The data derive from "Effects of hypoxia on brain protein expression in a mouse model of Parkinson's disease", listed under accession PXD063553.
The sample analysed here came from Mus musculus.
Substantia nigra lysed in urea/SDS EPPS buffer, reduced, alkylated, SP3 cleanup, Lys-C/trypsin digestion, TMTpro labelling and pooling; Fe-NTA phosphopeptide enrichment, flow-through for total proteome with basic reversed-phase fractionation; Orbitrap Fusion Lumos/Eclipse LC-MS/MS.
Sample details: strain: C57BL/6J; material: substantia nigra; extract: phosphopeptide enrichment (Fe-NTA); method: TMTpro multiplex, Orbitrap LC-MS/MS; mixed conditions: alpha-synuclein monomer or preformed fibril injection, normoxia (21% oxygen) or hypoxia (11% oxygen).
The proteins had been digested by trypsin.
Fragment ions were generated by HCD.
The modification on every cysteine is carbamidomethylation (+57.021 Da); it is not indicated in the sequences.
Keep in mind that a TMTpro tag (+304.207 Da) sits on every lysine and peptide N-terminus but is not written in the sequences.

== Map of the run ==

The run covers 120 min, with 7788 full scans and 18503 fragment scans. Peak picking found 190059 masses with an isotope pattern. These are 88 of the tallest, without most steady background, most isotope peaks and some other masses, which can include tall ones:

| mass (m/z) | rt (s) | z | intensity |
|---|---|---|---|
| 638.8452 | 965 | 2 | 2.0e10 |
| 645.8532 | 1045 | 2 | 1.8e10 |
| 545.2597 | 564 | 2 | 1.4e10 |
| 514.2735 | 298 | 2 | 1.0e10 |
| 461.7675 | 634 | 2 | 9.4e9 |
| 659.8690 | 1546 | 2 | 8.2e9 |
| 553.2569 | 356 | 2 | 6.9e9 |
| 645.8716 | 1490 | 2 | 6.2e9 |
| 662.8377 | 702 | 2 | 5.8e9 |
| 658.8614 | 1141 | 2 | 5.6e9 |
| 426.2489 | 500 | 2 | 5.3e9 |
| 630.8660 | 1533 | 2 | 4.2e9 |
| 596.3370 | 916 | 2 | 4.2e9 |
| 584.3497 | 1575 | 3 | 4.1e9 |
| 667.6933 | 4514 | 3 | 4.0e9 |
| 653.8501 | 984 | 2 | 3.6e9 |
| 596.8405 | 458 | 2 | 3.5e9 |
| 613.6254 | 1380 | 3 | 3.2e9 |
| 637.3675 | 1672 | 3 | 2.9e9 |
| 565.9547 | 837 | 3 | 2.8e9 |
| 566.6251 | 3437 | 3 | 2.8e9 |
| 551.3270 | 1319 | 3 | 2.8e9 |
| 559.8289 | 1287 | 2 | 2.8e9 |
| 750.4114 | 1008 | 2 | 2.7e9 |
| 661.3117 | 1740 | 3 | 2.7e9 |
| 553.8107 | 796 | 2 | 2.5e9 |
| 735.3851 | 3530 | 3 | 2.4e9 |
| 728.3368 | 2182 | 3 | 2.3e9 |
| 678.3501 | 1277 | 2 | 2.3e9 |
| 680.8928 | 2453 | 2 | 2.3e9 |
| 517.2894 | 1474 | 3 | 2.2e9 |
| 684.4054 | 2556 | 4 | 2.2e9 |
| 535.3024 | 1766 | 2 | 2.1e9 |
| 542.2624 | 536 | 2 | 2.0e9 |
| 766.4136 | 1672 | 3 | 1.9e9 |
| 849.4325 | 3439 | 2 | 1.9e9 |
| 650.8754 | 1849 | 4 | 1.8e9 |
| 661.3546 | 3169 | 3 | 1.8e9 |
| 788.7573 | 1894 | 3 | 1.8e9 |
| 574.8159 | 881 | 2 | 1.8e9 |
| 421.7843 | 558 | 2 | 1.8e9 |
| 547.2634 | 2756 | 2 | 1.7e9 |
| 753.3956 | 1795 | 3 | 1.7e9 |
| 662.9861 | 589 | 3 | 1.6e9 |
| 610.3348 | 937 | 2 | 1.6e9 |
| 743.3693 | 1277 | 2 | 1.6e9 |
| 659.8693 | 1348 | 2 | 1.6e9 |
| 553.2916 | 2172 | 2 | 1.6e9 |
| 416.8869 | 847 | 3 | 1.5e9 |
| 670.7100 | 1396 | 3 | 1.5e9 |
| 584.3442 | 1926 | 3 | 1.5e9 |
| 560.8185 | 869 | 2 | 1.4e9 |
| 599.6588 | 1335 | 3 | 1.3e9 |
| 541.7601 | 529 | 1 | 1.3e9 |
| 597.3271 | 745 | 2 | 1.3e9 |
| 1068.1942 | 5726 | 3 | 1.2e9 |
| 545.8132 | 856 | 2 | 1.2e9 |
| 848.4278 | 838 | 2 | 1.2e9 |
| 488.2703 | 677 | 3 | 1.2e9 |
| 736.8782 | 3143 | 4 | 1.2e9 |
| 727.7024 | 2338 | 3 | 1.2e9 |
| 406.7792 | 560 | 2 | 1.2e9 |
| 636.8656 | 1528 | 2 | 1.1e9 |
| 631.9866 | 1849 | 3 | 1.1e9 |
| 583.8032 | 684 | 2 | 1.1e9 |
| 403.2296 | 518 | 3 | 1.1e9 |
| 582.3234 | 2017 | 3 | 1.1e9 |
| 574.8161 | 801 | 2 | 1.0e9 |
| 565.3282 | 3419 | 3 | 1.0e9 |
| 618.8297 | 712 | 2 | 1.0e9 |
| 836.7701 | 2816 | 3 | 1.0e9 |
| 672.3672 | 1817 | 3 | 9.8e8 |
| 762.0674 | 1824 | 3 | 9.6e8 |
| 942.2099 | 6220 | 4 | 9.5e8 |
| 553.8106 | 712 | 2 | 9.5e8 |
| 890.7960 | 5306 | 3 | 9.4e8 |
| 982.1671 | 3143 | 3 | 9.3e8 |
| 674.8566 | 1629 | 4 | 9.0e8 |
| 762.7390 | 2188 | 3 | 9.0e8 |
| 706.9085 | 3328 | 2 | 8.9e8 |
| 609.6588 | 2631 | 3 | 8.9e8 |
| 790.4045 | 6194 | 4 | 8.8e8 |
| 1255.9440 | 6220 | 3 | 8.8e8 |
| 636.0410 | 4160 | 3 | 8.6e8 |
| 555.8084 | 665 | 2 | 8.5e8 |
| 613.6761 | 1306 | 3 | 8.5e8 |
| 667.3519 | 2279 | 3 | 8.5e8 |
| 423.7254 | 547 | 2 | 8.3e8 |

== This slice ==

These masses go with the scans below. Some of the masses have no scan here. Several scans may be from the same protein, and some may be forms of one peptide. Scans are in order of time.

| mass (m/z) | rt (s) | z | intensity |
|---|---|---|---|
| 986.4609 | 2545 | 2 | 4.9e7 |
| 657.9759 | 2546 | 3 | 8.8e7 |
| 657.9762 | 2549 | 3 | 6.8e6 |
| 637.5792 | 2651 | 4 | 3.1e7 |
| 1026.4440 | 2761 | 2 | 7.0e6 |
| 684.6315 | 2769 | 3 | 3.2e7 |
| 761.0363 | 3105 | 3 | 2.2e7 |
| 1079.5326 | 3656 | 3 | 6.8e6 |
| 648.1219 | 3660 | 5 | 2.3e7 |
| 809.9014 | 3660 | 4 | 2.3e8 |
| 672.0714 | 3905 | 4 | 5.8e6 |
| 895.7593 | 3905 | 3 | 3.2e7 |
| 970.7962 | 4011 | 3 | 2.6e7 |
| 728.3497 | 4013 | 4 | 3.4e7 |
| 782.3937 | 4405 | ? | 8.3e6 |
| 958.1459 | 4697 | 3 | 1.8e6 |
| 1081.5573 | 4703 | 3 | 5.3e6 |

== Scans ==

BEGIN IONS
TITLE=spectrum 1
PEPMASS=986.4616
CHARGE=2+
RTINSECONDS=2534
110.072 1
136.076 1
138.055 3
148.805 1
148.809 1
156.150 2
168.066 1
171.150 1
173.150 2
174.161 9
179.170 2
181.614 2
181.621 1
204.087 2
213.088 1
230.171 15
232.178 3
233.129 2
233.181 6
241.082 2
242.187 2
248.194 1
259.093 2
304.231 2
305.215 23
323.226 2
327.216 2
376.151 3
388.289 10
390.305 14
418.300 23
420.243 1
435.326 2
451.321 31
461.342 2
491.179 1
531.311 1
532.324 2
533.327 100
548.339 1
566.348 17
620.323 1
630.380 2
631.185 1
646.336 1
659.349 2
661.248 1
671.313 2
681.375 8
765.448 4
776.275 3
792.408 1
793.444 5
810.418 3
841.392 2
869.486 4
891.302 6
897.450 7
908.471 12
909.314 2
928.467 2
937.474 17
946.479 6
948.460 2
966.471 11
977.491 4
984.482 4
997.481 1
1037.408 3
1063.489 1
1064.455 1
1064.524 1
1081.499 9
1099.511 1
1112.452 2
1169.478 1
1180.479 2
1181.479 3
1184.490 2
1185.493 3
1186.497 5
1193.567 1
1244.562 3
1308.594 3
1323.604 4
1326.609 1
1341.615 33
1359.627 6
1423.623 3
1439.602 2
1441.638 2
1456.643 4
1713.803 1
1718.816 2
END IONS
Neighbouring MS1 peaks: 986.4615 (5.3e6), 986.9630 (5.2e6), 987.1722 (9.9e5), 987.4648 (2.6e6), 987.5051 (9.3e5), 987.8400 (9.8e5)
Fragment matches: 451.321 is y1, 566.348 is y2, 681.375 is y3, 810.418 is y4, 897.450 is y5, 1064.455 is y6, 1439.602 is y9, 418.300 is b1, 533.327 is b2, 630.380 is b3, 793.444 is b4, 908.471 is b5, 548.339 is y2-H2O, 792.408 is y4-H2O, 966.471 is y6-H3PO4, 1081.499 is y7-H3PO4, 1244.562 is y8-H3PO4, 1341.615 is y9-H3PO4, 671.313 is y9-H3PO4++, 1456.643 is y10-H3PO4, 977.491 is b6-H3PO4, 1064.524 is b7-H3PO4, 1193.567 is b8-H3PO4, 1308.594 is b9-H3PO4, 1423.623 is b10-H3PO4, 390.305 is a1, 765.448 is a4, 937.474 is prec-H3PO4++, 213.088 is int. DP, 376.151 is int. DPY, 491.179 is int. DPYD, 136.076 is Imm-Y, 305.215 is whole tag
Top candidate: LDPYDS[Phospho]SEDDK 98%
Protein: Septin-4 (Septin4, P28661)

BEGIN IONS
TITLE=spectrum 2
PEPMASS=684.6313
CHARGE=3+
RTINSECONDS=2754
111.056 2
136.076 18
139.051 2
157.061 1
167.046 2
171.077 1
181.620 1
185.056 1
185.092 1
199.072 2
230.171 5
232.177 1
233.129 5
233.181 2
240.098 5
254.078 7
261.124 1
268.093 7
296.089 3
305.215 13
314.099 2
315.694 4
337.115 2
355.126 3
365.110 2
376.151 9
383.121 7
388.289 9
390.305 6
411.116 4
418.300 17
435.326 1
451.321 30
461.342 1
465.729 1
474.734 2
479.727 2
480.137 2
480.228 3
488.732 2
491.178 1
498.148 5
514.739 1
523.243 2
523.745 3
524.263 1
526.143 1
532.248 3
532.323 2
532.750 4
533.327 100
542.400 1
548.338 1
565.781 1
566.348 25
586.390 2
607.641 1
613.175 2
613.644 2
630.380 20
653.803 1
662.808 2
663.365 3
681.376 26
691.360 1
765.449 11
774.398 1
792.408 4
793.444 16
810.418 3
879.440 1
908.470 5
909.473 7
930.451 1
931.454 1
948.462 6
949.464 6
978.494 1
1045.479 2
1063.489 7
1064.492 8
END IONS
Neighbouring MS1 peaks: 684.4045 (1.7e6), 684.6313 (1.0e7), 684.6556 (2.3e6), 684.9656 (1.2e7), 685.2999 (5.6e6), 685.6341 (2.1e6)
Relative to scan 1, the neutral mass is about 79.96 Da heavier. Recurring here: scan 1's b2, b3, b4, b5, y1, y2, y3 and y4.
Fragment matches: 451.321 is y1, 566.348 is y2, 681.376 is y3, 810.418 is y4, 418.300 is b1, 533.327 is b2, 630.380 is b3, 793.444 is b4, 908.470 is b5, 548.338 is y2-H2O, 663.365 is y3-H2O, 792.408 is y4-H2O, 879.440 is y5-H3PO4, 390.305 is a1, 765.449 is a4, 233.129 is int. PY-CO, 261.124 is int. PY, 376.151 is int. DPY, 491.178 is int. DPYD, 136.076 is Imm-Y, 305.215 is whole tag
Top candidate: LDPYDS[Phospho]S[Phospho]EDDK 99%
Protein: Septin-4 (Septin4, P28661)

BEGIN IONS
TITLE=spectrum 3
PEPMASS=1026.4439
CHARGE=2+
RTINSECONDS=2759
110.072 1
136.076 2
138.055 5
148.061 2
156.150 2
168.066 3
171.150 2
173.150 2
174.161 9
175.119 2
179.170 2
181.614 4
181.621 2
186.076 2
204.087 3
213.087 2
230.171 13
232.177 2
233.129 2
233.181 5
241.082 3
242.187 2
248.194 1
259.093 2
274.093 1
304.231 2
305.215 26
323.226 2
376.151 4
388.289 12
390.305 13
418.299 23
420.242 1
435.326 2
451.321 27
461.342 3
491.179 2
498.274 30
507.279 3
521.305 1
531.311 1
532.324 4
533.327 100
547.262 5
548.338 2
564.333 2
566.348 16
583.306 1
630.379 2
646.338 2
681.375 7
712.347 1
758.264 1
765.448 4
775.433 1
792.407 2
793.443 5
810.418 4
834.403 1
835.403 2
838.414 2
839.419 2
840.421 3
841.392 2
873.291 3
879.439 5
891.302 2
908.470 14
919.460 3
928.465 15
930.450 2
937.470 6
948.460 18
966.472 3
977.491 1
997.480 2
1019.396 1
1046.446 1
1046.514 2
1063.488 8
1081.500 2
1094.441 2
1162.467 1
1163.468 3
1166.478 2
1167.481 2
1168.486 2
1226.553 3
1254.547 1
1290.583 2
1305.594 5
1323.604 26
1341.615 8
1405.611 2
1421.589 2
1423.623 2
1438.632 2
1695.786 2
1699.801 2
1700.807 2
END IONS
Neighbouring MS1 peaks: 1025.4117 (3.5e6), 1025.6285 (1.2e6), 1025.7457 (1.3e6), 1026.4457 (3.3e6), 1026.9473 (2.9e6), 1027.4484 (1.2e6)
Same neutral mass as scan 2, in a different charge state and at about the same time. Recurring here: scan 2's b2, b3, b4, b5, y1, y2, y3 and y4.
Fragment matches: 451.321 is y1, 566.348 is y2, 681.375 is y3, 810.418 is y4, 418.299 is b1, 533.327 is b2, 630.379 is b3, 793.443 is b4, 908.470 is b5, 548.338 is y2-H2O, 792.407 is y4-H2O, 879.439 is y5-H3PO4, 1046.446 is y6-H3PO4, 1421.589 is y9-H3PO4, 775.433 is b4-H2O, 977.491 is b6-H3PO4, 390.305 is a1, 765.448 is a4, 213.087 is int. DP, 376.151 is int. DPY, 491.179 is int. DPYD, 136.076 is Imm-Y, 305.215 is whole tag
Top candidate: LDPYDS[Phospho]S[Phospho]EDDK 99%
Protein: Septin-4 (Septin4, P28661)

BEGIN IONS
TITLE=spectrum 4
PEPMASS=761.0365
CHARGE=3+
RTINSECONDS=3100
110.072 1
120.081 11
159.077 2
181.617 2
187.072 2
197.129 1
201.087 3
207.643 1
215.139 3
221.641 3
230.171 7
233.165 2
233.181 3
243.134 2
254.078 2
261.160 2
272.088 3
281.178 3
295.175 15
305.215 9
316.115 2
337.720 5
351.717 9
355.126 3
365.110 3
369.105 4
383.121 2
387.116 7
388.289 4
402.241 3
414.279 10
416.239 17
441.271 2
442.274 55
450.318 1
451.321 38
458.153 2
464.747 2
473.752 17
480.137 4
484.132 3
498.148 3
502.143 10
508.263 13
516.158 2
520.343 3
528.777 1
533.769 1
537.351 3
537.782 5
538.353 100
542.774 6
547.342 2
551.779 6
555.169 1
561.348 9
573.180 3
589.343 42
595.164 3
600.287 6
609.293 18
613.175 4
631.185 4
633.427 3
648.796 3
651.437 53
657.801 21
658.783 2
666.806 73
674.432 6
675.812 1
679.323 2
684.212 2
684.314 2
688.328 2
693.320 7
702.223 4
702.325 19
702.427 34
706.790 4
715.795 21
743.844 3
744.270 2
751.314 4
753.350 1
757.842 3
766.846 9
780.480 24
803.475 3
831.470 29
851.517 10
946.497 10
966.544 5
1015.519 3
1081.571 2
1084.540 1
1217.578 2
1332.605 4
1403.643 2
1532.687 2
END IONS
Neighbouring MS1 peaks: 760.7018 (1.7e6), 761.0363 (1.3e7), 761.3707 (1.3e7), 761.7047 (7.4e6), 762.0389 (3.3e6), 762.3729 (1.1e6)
Fragment matches: 451.321 is y1, 538.353 is y2, 651.437 is y3, 780.480 is y4, 851.517 is y5, 966.544 is y6, 1081.571 is y7, 442.274 is b1, 221.641 is b1++, 589.343 is b2, 295.175 is b2++, 702.427 is b3, 351.717 is b3++, 831.470 is b4, 416.239 is b4++, 946.497 is b5, 473.752 is b5++, 715.795 is b9++, 751.314 is b10++, 520.343 is y2-H2O, 633.427 is y3-H2O, 464.747 is b5-H2O++, 1015.519 is b6-H3PO4, 508.263 is b6-H3PO4++, 551.779 is b7-H3PO4++, 1217.578 is b8-H3PO4, 609.293 is b8-H3PO4++, 1332.605 is b9-H3PO4, 666.806 is b9-H3PO4++, 706.790 is b9-H2O++, 1403.643 is b10-H3PO4, 702.325 is b10-H3PO4++, 1532.687 is b11-H3PO4, 766.846 is b11-H3PO4++, 414.279 is a1, 561.348 is a2, 674.432 is a3, 803.475 is a4, 159.077 is int. DA-CO, 187.072 is int. DA, 201.087 is int. AE, 215.139 is int. LE-CO, 233.165 is int. FL-CO, 243.134 is int. LE, 261.160 is int. FL, 316.115 is int. DAE, 110.072 is Imm-H, 120.081 is Imm-F, 305.215 is whole tag
Top candidate: HFLEDS[Phospho]SDDAELSK 95%
Protein: Septin-4 (Septin4, P28661)

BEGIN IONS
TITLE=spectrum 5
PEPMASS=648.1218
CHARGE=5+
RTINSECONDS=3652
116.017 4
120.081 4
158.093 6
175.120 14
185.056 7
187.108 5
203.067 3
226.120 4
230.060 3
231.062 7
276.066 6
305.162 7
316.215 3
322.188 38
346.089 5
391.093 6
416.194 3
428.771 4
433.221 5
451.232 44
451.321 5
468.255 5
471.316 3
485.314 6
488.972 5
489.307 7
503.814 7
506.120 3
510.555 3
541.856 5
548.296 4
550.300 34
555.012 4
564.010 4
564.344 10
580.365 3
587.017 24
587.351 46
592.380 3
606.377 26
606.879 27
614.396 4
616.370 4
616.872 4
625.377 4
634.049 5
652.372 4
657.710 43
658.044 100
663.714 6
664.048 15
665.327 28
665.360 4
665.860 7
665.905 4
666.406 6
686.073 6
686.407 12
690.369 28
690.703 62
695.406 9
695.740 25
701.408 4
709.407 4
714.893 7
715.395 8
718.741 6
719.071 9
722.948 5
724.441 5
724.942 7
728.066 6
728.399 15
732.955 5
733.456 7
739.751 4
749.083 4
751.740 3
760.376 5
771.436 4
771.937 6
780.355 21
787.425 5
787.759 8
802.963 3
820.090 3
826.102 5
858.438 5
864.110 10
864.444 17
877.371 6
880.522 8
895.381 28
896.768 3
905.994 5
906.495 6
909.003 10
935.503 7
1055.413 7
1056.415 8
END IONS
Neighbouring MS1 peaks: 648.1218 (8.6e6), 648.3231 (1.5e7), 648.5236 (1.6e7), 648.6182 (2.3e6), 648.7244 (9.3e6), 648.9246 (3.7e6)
Fragment matches: 175.120 is y1, 322.188 is y2, 451.232 is y3, 226.120 is y3++, 550.300 is y4, 665.327 is y5, 780.355 is y6, 895.381 is y7, 1055.413 is y8, 316.215 is b3++, 428.771 is b5++, 485.314 is b6++, 541.856 is b7++, 606.377 is b8++, 732.955 is b10++, 488.972 is b10+++, 564.010 is b12+++, 690.369 is b15+++, 728.066 is b16+++, 158.093 is y1-NH3, 305.162 is y2-NH3, 433.221 is y3-H2O, 877.371 is y7-H2O, 614.396 is b3-NH3, 724.441 is b10-NH3++, 346.089 is int. DDD, 391.093 is int. CDD, 506.120 is int. CDDD, 120.081 is Imm-F, 489.307 is b10+++ isotope, 606.879 is b8++ isotope, 690.703 is b15+++ isotope, 724.942 is b10-NH3++ isotope, 728.399 is b16+++ isotope, 733.456 is b10++ isotope, 1056.415 is y8 isotope
Top candidate: VARPQILEPRPQS[Phospho]PDLCDDDVEFR 99%
Protein: Septin-4 (Septin4, P28661)

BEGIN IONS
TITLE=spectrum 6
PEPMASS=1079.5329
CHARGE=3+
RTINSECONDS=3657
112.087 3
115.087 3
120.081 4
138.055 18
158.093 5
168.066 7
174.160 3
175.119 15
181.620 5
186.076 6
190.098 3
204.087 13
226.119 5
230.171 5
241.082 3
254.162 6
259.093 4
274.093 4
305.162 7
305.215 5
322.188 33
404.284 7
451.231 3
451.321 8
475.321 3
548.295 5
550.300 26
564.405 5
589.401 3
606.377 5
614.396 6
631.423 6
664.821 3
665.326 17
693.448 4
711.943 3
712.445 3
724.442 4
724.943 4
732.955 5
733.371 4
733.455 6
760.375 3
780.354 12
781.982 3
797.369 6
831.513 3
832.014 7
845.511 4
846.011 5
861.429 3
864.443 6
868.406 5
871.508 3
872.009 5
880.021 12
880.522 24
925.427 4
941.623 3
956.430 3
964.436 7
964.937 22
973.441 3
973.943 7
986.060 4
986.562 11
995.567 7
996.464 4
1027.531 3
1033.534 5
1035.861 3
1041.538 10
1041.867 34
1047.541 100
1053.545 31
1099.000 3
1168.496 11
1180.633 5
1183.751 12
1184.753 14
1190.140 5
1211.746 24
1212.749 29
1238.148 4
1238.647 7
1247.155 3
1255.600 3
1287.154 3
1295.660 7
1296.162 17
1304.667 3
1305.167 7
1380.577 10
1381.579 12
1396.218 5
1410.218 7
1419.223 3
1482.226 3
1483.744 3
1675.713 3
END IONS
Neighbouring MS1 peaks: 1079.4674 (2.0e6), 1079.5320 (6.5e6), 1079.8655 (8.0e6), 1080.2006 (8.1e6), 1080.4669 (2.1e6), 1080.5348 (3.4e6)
The same neutral mass as scan 5, at another charge and at about the same time. Shared peaks include that scan's b10++, y1, y2, y3, y3++, y4, y5 and y6.
Fragment matches: 175.119 is y1, 322.188 is y2, 451.231 is y3, 226.119 is y3++, 550.300 is y4, 665.326 is y5, 780.354 is y6, 1168.496 is y9, 1380.577 is y11, 404.284 is b1, 475.321 is b2, 631.423 is b3, 1211.746 is b8, 606.377 is b8++, 732.955 is b10++, 845.511 is b12++, 158.093 is y1-NH3, 305.162 is y2-NH3, 964.436 is y16-H3PO4++, 614.396 is b3-NH3, 724.442 is b10-NH3++, 880.021 is b13-H3PO4++, 986.060 is b15-H3PO4++, 1183.751 is a8, 112.087 is Imm-R-NH3, 120.081 is Imm-F, 305.215 is whole tag, 724.943 is b10-NH3++ isotope, 733.455 is b10++ isotope, 846.011 is b12++ isotope, 880.522 is b13-H3PO4++ isotope, 1184.753 is a8 isotope, 1212.749 is b8 isotope, 1381.579 is y11 isotope
Top candidate: VARPQILEPRPQS[Phospho]PDLCDDDVEFR 99%
Protein: Septin-4 (Septin4, P28661)

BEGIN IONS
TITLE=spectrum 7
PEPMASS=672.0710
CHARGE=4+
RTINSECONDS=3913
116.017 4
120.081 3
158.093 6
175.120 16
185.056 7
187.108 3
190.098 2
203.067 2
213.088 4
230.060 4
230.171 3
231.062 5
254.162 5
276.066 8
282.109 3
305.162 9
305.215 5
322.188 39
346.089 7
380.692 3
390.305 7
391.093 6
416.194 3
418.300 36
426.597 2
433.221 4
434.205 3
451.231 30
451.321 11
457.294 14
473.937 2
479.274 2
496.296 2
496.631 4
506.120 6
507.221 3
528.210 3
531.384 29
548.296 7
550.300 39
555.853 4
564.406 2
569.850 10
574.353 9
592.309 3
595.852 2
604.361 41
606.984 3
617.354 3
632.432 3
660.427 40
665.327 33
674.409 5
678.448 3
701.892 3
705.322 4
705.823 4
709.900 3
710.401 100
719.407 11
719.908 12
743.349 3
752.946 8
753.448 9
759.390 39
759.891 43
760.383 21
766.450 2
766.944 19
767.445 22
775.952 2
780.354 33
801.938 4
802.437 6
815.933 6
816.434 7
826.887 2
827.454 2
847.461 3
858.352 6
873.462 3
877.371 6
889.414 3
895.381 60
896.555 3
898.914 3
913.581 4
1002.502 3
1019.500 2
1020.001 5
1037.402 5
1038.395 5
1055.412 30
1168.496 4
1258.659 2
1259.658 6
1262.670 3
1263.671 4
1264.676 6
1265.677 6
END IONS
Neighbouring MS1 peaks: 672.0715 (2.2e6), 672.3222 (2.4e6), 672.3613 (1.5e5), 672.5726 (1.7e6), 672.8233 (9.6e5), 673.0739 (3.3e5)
Relative to scan 5, this peptide measures about 551.32 Da lighter. Shared peaks include scan 5's y1, y2, y3, y4, y5, y6, y7 and y8. Shifted by that mass, divided by the ion's charge: that scan's b10++ to 457.294 (b5++ here).
Fragment matches: 175.120 is y1, 322.188 is y2, 451.231 is y3, 550.300 is y4, 665.327 is y5, 780.354 is y6, 895.381 is y7, 1055.412 is y8, 528.210 is y8++, 1168.496 is y9, 418.300 is b1, 531.384 is b2, 660.427 is b3, 913.581 is b5, 457.294 is b5++, 569.850 is b7++, 759.390 is b10++, 815.933 is b11++, 158.093 is y1-NH3, 305.162 is y2-NH3, 433.221 is y3-H2O, 434.205 is y3-NH3, 877.371 is y7-H2O, 1037.402 is y8-H2O, 1038.395 is y8-NH3, 896.555 is b5-NH3, 604.361 is b8-H3PO4++, 710.401 is b10-H3PO4++, 766.944 is b11-H3PO4++, 1019.500 is b15-H3PO4++, 390.305 is a1, 632.432 is a3, 203.067 is int. DD-CO, 213.088 is int. PD, 231.062 is int. DD, 254.162 is int. PR, 276.066 is int. CD, 346.089 is int. DDD, 391.093 is int. CDD, 479.274 is int. PRPQ, 506.120 is int. CDDD, 120.081 is Imm-F, 305.215 is whole tag, 759.891 is b10++ isotope, 767.445 is b11-H3PO4++ isotope, 816.434 is b11++ isotope, 1020.001 is b15-H3PO4++ isotope
Top candidate: ILEPRPQS[Phospho]PDLCDDDVEFR 99%
Protein: Septin-4 (Septin4, P28661)

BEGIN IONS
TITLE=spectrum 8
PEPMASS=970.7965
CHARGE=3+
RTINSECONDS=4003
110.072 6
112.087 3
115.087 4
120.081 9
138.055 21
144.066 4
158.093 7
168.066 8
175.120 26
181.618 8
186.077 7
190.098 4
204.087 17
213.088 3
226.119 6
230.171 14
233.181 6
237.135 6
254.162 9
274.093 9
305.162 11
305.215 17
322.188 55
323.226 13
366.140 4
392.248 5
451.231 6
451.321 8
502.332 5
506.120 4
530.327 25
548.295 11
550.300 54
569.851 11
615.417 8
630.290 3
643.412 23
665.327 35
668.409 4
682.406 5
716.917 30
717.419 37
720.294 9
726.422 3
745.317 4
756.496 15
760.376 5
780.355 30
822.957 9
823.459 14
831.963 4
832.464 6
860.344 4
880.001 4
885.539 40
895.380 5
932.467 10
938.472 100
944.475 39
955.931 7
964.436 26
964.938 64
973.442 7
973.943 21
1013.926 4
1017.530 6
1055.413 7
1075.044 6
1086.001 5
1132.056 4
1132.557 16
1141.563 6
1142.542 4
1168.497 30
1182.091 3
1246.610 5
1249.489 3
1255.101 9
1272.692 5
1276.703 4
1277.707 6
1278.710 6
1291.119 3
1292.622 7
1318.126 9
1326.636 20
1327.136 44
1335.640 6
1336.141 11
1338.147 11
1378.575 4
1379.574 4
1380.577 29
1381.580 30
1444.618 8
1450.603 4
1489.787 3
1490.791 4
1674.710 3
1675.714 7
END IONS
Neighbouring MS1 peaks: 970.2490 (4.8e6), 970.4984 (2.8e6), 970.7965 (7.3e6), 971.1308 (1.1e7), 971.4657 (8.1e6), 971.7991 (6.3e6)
Relative to scan 7, the neutral mass is about 225.11 Da heavier. Shared peaks include scan 7's y2, y3, y4, y5, y6, y7, y8 and y9. Shifted by that mass, divided by the ion's charge: scan 7's b1 to 643.412 (b3 here), b2 to 756.496 (b4 here), b3 to 885.539 (b5 here), b5++ to 569.851 (b7++ here), b7++ to 682.406 (b9++ here).
Fragment matches: 175.120 is y1, 322.188 is y2, 451.231 is y3, 226.119 is y3++, 550.300 is y4, 665.327 is y5, 780.355 is y6, 895.380 is y7, 1055.413 is y8, 1168.497 is y9, 1380.577 is y11, 530.327 is b2, 643.412 is b3, 756.496 is b4, 885.539 is b5, 569.851 is b7++, 682.406 is b9++, 158.093 is y1-NH3, 305.162 is y2-NH3, 1674.710 is y14-H3PO4, 964.436 is y16-H3PO4++, 716.917 is b10-H3PO4++, 822.957 is b12-H3PO4++, 1132.056 is b17-H3PO4++, 502.332 is a2, 615.417 is a3, 506.120 is int. CDDD, 112.087 is Imm-R-NH3, 120.081 is Imm-F, 305.215 is whole tag, 717.419 is b10-H3PO4++ isotope, 823.459 is b12-H3PO4++ isotope, 1381.580 is y11 isotope
Top candidate: PQILEPRPQS[Phospho]PDLCDDDVEFR 99%
Protein: Septin-4 (Septin4, P28661)

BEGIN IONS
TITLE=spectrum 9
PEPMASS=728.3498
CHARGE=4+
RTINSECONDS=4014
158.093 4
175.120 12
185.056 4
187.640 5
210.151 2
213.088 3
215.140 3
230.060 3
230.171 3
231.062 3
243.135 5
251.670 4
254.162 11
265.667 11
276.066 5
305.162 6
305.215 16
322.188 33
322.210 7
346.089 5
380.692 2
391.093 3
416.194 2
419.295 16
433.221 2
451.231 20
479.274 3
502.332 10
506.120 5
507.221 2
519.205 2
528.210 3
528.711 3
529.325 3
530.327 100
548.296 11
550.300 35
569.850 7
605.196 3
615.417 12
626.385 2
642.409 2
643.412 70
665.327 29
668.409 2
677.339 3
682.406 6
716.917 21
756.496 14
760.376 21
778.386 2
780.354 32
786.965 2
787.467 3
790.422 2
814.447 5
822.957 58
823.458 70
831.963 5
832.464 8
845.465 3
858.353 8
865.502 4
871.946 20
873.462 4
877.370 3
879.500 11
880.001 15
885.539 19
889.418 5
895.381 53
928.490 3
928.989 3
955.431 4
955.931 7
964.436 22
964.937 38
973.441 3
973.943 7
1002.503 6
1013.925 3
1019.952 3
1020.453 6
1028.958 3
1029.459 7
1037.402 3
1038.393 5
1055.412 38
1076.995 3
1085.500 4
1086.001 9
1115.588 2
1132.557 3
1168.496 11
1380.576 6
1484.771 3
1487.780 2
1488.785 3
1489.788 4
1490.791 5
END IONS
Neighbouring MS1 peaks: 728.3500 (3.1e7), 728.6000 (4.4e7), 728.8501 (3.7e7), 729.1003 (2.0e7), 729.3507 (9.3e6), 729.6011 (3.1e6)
The same neutral mass as scan 8, in a different charge state and at about the same time. The peaks in common include that scan's y3, y4, y5, y6, y7, y8, y9 and y11.
Fragment matches: 175.120 is y1, 322.188 is y2, 451.231 is y3, 550.300 is y4, 665.327 is y5, 780.354 is y6, 895.381 is y7, 1055.412 is y8, 528.210 is y8++, 1168.496 is y9, 1380.576 is y11, 530.327 is b2, 643.412 is b3, 756.496 is b4, 885.539 is b5, 569.850 is b7++, 682.406 is b9++, 871.946 is b12++, 928.490 is b13++, 158.093 is y1-NH3, 305.162 is y2-NH3, 433.221 is y3-H2O, 877.370 is y7-H2O, 1037.402 is y8-H2O, 1038.393 is y8-NH3, 519.205 is y8-H2O++, 964.436 is y16-H3PO4++, 1028.958 is y17-H3PO4++, 1085.500 is y18-H3PO4++, 626.385 is b3-NH3, 716.917 is b10-H3PO4++, 822.957 is b12-H3PO4++, 879.500 is b13-H3PO4++, 502.332 is a2, 615.417 is a3, 213.088 is int. PD, 215.140 is int. LE-CO, 231.062 is int. DD, 243.135 is int. LE, 254.162 is int. PR, 276.066 is int. CD, 346.089 is int. DDD, 391.093 is int. CDD, 479.274 is int. PRPQ, 506.120 is int. CDDD, 605.196 is int. PQS[Phospho]PD, 305.215 is whole tag, 528.711 is y8++ isotope, 823.458 is b12-H3PO4++ isotope, 880.001 is b13-H3PO4++ isotope, 928.989 is b13++ isotope, 964.937 is y16-H3PO4++ isotope, 1029.459 is y17-H3PO4++ isotope, 1086.001 is y18-H3PO4++ isotope
Top candidate: PQILEPRPQS[Phospho]PDLCDDDVEFR 99%
Protein: Septin-4 (Septin4, P28661)

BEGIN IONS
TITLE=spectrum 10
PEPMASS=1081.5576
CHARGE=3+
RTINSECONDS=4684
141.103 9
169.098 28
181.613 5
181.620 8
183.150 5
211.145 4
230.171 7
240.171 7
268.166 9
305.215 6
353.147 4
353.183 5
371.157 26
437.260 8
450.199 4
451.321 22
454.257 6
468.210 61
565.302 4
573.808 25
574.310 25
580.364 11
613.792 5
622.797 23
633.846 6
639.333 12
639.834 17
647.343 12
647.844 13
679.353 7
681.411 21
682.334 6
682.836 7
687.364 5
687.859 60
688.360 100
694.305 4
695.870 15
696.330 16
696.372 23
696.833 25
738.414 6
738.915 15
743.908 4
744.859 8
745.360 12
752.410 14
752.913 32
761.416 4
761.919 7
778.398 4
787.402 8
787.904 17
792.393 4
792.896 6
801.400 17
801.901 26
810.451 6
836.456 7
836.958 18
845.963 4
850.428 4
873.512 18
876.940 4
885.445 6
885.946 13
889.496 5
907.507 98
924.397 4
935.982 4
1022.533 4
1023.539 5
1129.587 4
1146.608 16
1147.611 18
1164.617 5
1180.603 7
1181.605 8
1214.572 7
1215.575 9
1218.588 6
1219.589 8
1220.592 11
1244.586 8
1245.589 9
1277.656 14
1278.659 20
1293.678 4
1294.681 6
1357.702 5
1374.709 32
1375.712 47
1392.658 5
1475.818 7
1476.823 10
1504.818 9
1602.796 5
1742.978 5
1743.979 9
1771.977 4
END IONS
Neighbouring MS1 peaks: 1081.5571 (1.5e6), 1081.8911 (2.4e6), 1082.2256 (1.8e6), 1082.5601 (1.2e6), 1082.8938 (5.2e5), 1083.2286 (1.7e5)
Fragment matches: 451.321 is y1, 580.364 is y2, 681.411 is y3, 810.451 is y4, 907.507 is y5, 454.257 is y5++, 1022.533 is y6, 1180.603 is y8, 1277.656 is y9, 639.333 is y9++, 1374.709 is y10, 687.859 is y10++, 1244.586 is b8, 622.797 is b8++, 696.330 is b9++, 744.859 is b10++, 801.400 is b11++, 885.445 is b13++, 889.496 is y5-H2O, 873.512 is b5-H3PO4, 437.260 is b5-H3PO4++, 1146.608 is b8-H3PO4, 573.808 is b8-H3PO4++, 613.792 is b8-H2O++, 1293.678 is b9-H3PO4, 647.343 is b9-H3PO4++, 695.870 is b10-H3PO4++, 752.410 is b11-H3PO4++, 792.393 is b11-H2O++, 836.456 is b13-H3PO4++, 268.166 is int. PAV, 353.183 is int. PPGT, 371.157 is int. PGTD, 468.210 is int. PPGTD, 305.215 is whole tag, 574.310 is b8-H3PO4++ isotope, 639.834 is y9++ isotope, 647.844 is b9-H3PO4++ isotope, 688.360 is y10++ isotope, 696.372 is b10-H3PO4++ isotope, 696.833 is b9++ isotope, 745.360 is b10++ isotope, 792.896 is b11-H2O++ isotope, 801.901 is b11++ isotope, 1023.539 is y6 isotope, 1147.611 is b8-H3PO4 isotope, 1181.605 is y8 isotope, 1245.589 is b8 isotope, 1278.659 is y9 isotope, 1294.681 is b9-H3PO4 isotope, 1375.712 is y10 isotope
Top candidate: LTRES[Phospho]GTDFPIPAVPPGTDPETEK 80% / LT[Phospho]RESGTDFPIPAVPPGTDPETEK 15%
Protein: Septin-4 (Septin4, P28661)

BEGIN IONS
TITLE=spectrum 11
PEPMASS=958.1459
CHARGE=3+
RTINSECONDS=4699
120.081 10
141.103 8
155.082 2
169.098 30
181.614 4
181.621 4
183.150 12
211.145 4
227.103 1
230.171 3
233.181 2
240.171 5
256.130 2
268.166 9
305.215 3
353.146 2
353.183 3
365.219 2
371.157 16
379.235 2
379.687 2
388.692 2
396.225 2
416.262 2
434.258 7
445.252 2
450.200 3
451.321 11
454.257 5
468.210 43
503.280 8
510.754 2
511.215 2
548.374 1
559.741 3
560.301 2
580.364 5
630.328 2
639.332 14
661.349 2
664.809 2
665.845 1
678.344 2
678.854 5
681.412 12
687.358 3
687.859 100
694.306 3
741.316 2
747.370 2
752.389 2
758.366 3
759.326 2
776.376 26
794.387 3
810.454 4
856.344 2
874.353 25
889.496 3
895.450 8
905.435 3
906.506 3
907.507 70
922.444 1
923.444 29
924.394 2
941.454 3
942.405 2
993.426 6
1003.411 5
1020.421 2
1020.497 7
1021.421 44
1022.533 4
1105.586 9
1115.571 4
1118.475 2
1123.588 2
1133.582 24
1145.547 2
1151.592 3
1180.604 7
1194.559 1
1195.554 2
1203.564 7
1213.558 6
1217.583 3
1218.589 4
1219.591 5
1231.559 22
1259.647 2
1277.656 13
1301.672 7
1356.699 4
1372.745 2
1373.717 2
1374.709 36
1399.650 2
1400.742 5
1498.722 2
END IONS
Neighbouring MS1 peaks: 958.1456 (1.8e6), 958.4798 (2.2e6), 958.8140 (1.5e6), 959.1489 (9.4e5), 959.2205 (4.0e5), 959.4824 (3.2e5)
Fragment matches: 451.321 is y1, 580.364 is y2, 681.412 is y3, 810.454 is y4, 907.507 is y5, 454.257 is y5++, 1022.533 is y6, 1123.588 is y7, 1180.604 is y8, 1277.656 is y9, 639.332 is y9++, 1374.709 is y10, 687.859 is y10++, 434.258 is b1, 759.326 is b4, 874.353 is b5, 1021.421 is b6, 1118.475 is b7, 1231.559 is b8, 1399.650 is b10, 1498.722 is b11, 889.496 is y5-H2O, 445.252 is y5-H2O++, 1259.647 is y9-H2O, 630.328 is y9-H2O++, 1356.699 is y10-H2O, 678.854 is y10-H2O++, 503.280 is b2-H3PO4, 560.301 is b3-H3PO4, 661.349 is b4-H3PO4, 741.316 is b4-H2O, 776.376 is b5-H3PO4, 856.344 is b5-H2O, 923.444 is b6-H3PO4, 1003.411 is b6-H2O, 1020.497 is b7-H3PO4, 1133.582 is b8-H3PO4, 1213.558 is b8-H2O, 1301.672 is b10-H3PO4, 1400.742 is b11-H3PO4, 993.426 is a6, 1203.564 is a8, 141.103 is int. PA-CO, 155.082 is int. PG, 169.098 is int. PA, 183.150 is int. PI-CO, 211.145 is int. PI, 227.103 is int. PE, 256.130 is int. PGT, 268.166 is int. PAV, 353.183 is int. PPGT, 365.219 is int. PAVP, 371.157 is int. PGTD, 379.235 is int. PIPA, 468.210 is int. PPGTD, 120.081 is Imm-F, 305.215 is whole tag
Top candidate: ES[Phospho]GTDFPIPAVPPGTDPETEK 98%
Protein: Septin-4 (Septin4, P28661)

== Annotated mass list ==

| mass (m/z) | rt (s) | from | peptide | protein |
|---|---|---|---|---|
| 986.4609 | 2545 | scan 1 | LDPYDS[Phospho]SEDDK | Septin4 |
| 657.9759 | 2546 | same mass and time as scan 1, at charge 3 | LDPYDS[Phospho]SEDDK | Septin4 |
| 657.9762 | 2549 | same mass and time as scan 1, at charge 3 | LDPYDS[Phospho]SEDDK | Septin4 |
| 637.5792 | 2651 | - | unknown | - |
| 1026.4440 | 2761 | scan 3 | LDPYDS[Phospho]S[Phospho]EDDK | Septin4 |
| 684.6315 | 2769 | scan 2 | LDPYDS[Phospho]S[Phospho]EDDK | Septin4 |
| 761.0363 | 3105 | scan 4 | HFLEDS[Phospho]SDDAELSK | Septin4 |
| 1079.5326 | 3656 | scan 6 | VARPQILEPRPQS[Phospho]PDLCDDDVEFR | Septin4 |
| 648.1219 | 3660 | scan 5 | VARPQILEPRPQS[Phospho]PDLCDDDVEFR | Septin4 |
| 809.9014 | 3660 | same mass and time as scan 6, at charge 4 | VARPQILEPRPQS[Phospho]PDLCDDDVEFR | Septin4 |
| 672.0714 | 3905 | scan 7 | ILEPRPQS[Phospho]PDLCDDDVEFR | Septin4 |
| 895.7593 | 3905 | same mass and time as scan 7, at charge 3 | ILEPRPQS[Phospho]PDLCDDDVEFR | Septin4 |
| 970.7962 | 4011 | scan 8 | PQILEPRPQS[Phospho]PDLCDDDVEFR | Septin4 |
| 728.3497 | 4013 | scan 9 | PQILEPRPQS[Phospho]PDLCDDDVEFR | Septin4 |
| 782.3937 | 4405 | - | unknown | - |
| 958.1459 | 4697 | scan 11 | ES[Phospho]GTDFPIPAVPPGTDPETEK | Septin4 |
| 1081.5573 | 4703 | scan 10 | LTRES[Phospho]GTDFPIPAVPPGTDPETEK (site uncertain) | Septin4 |

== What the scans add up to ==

- Scans 1, 2, 3, 4, 5, 6, 7, 8, 9, 10 and 11: 7 peptides of Septin-4 (Septin4, P28661). These scans cover residues 23-36, 56-79, 112-122 and 428-451 of its 478 residues.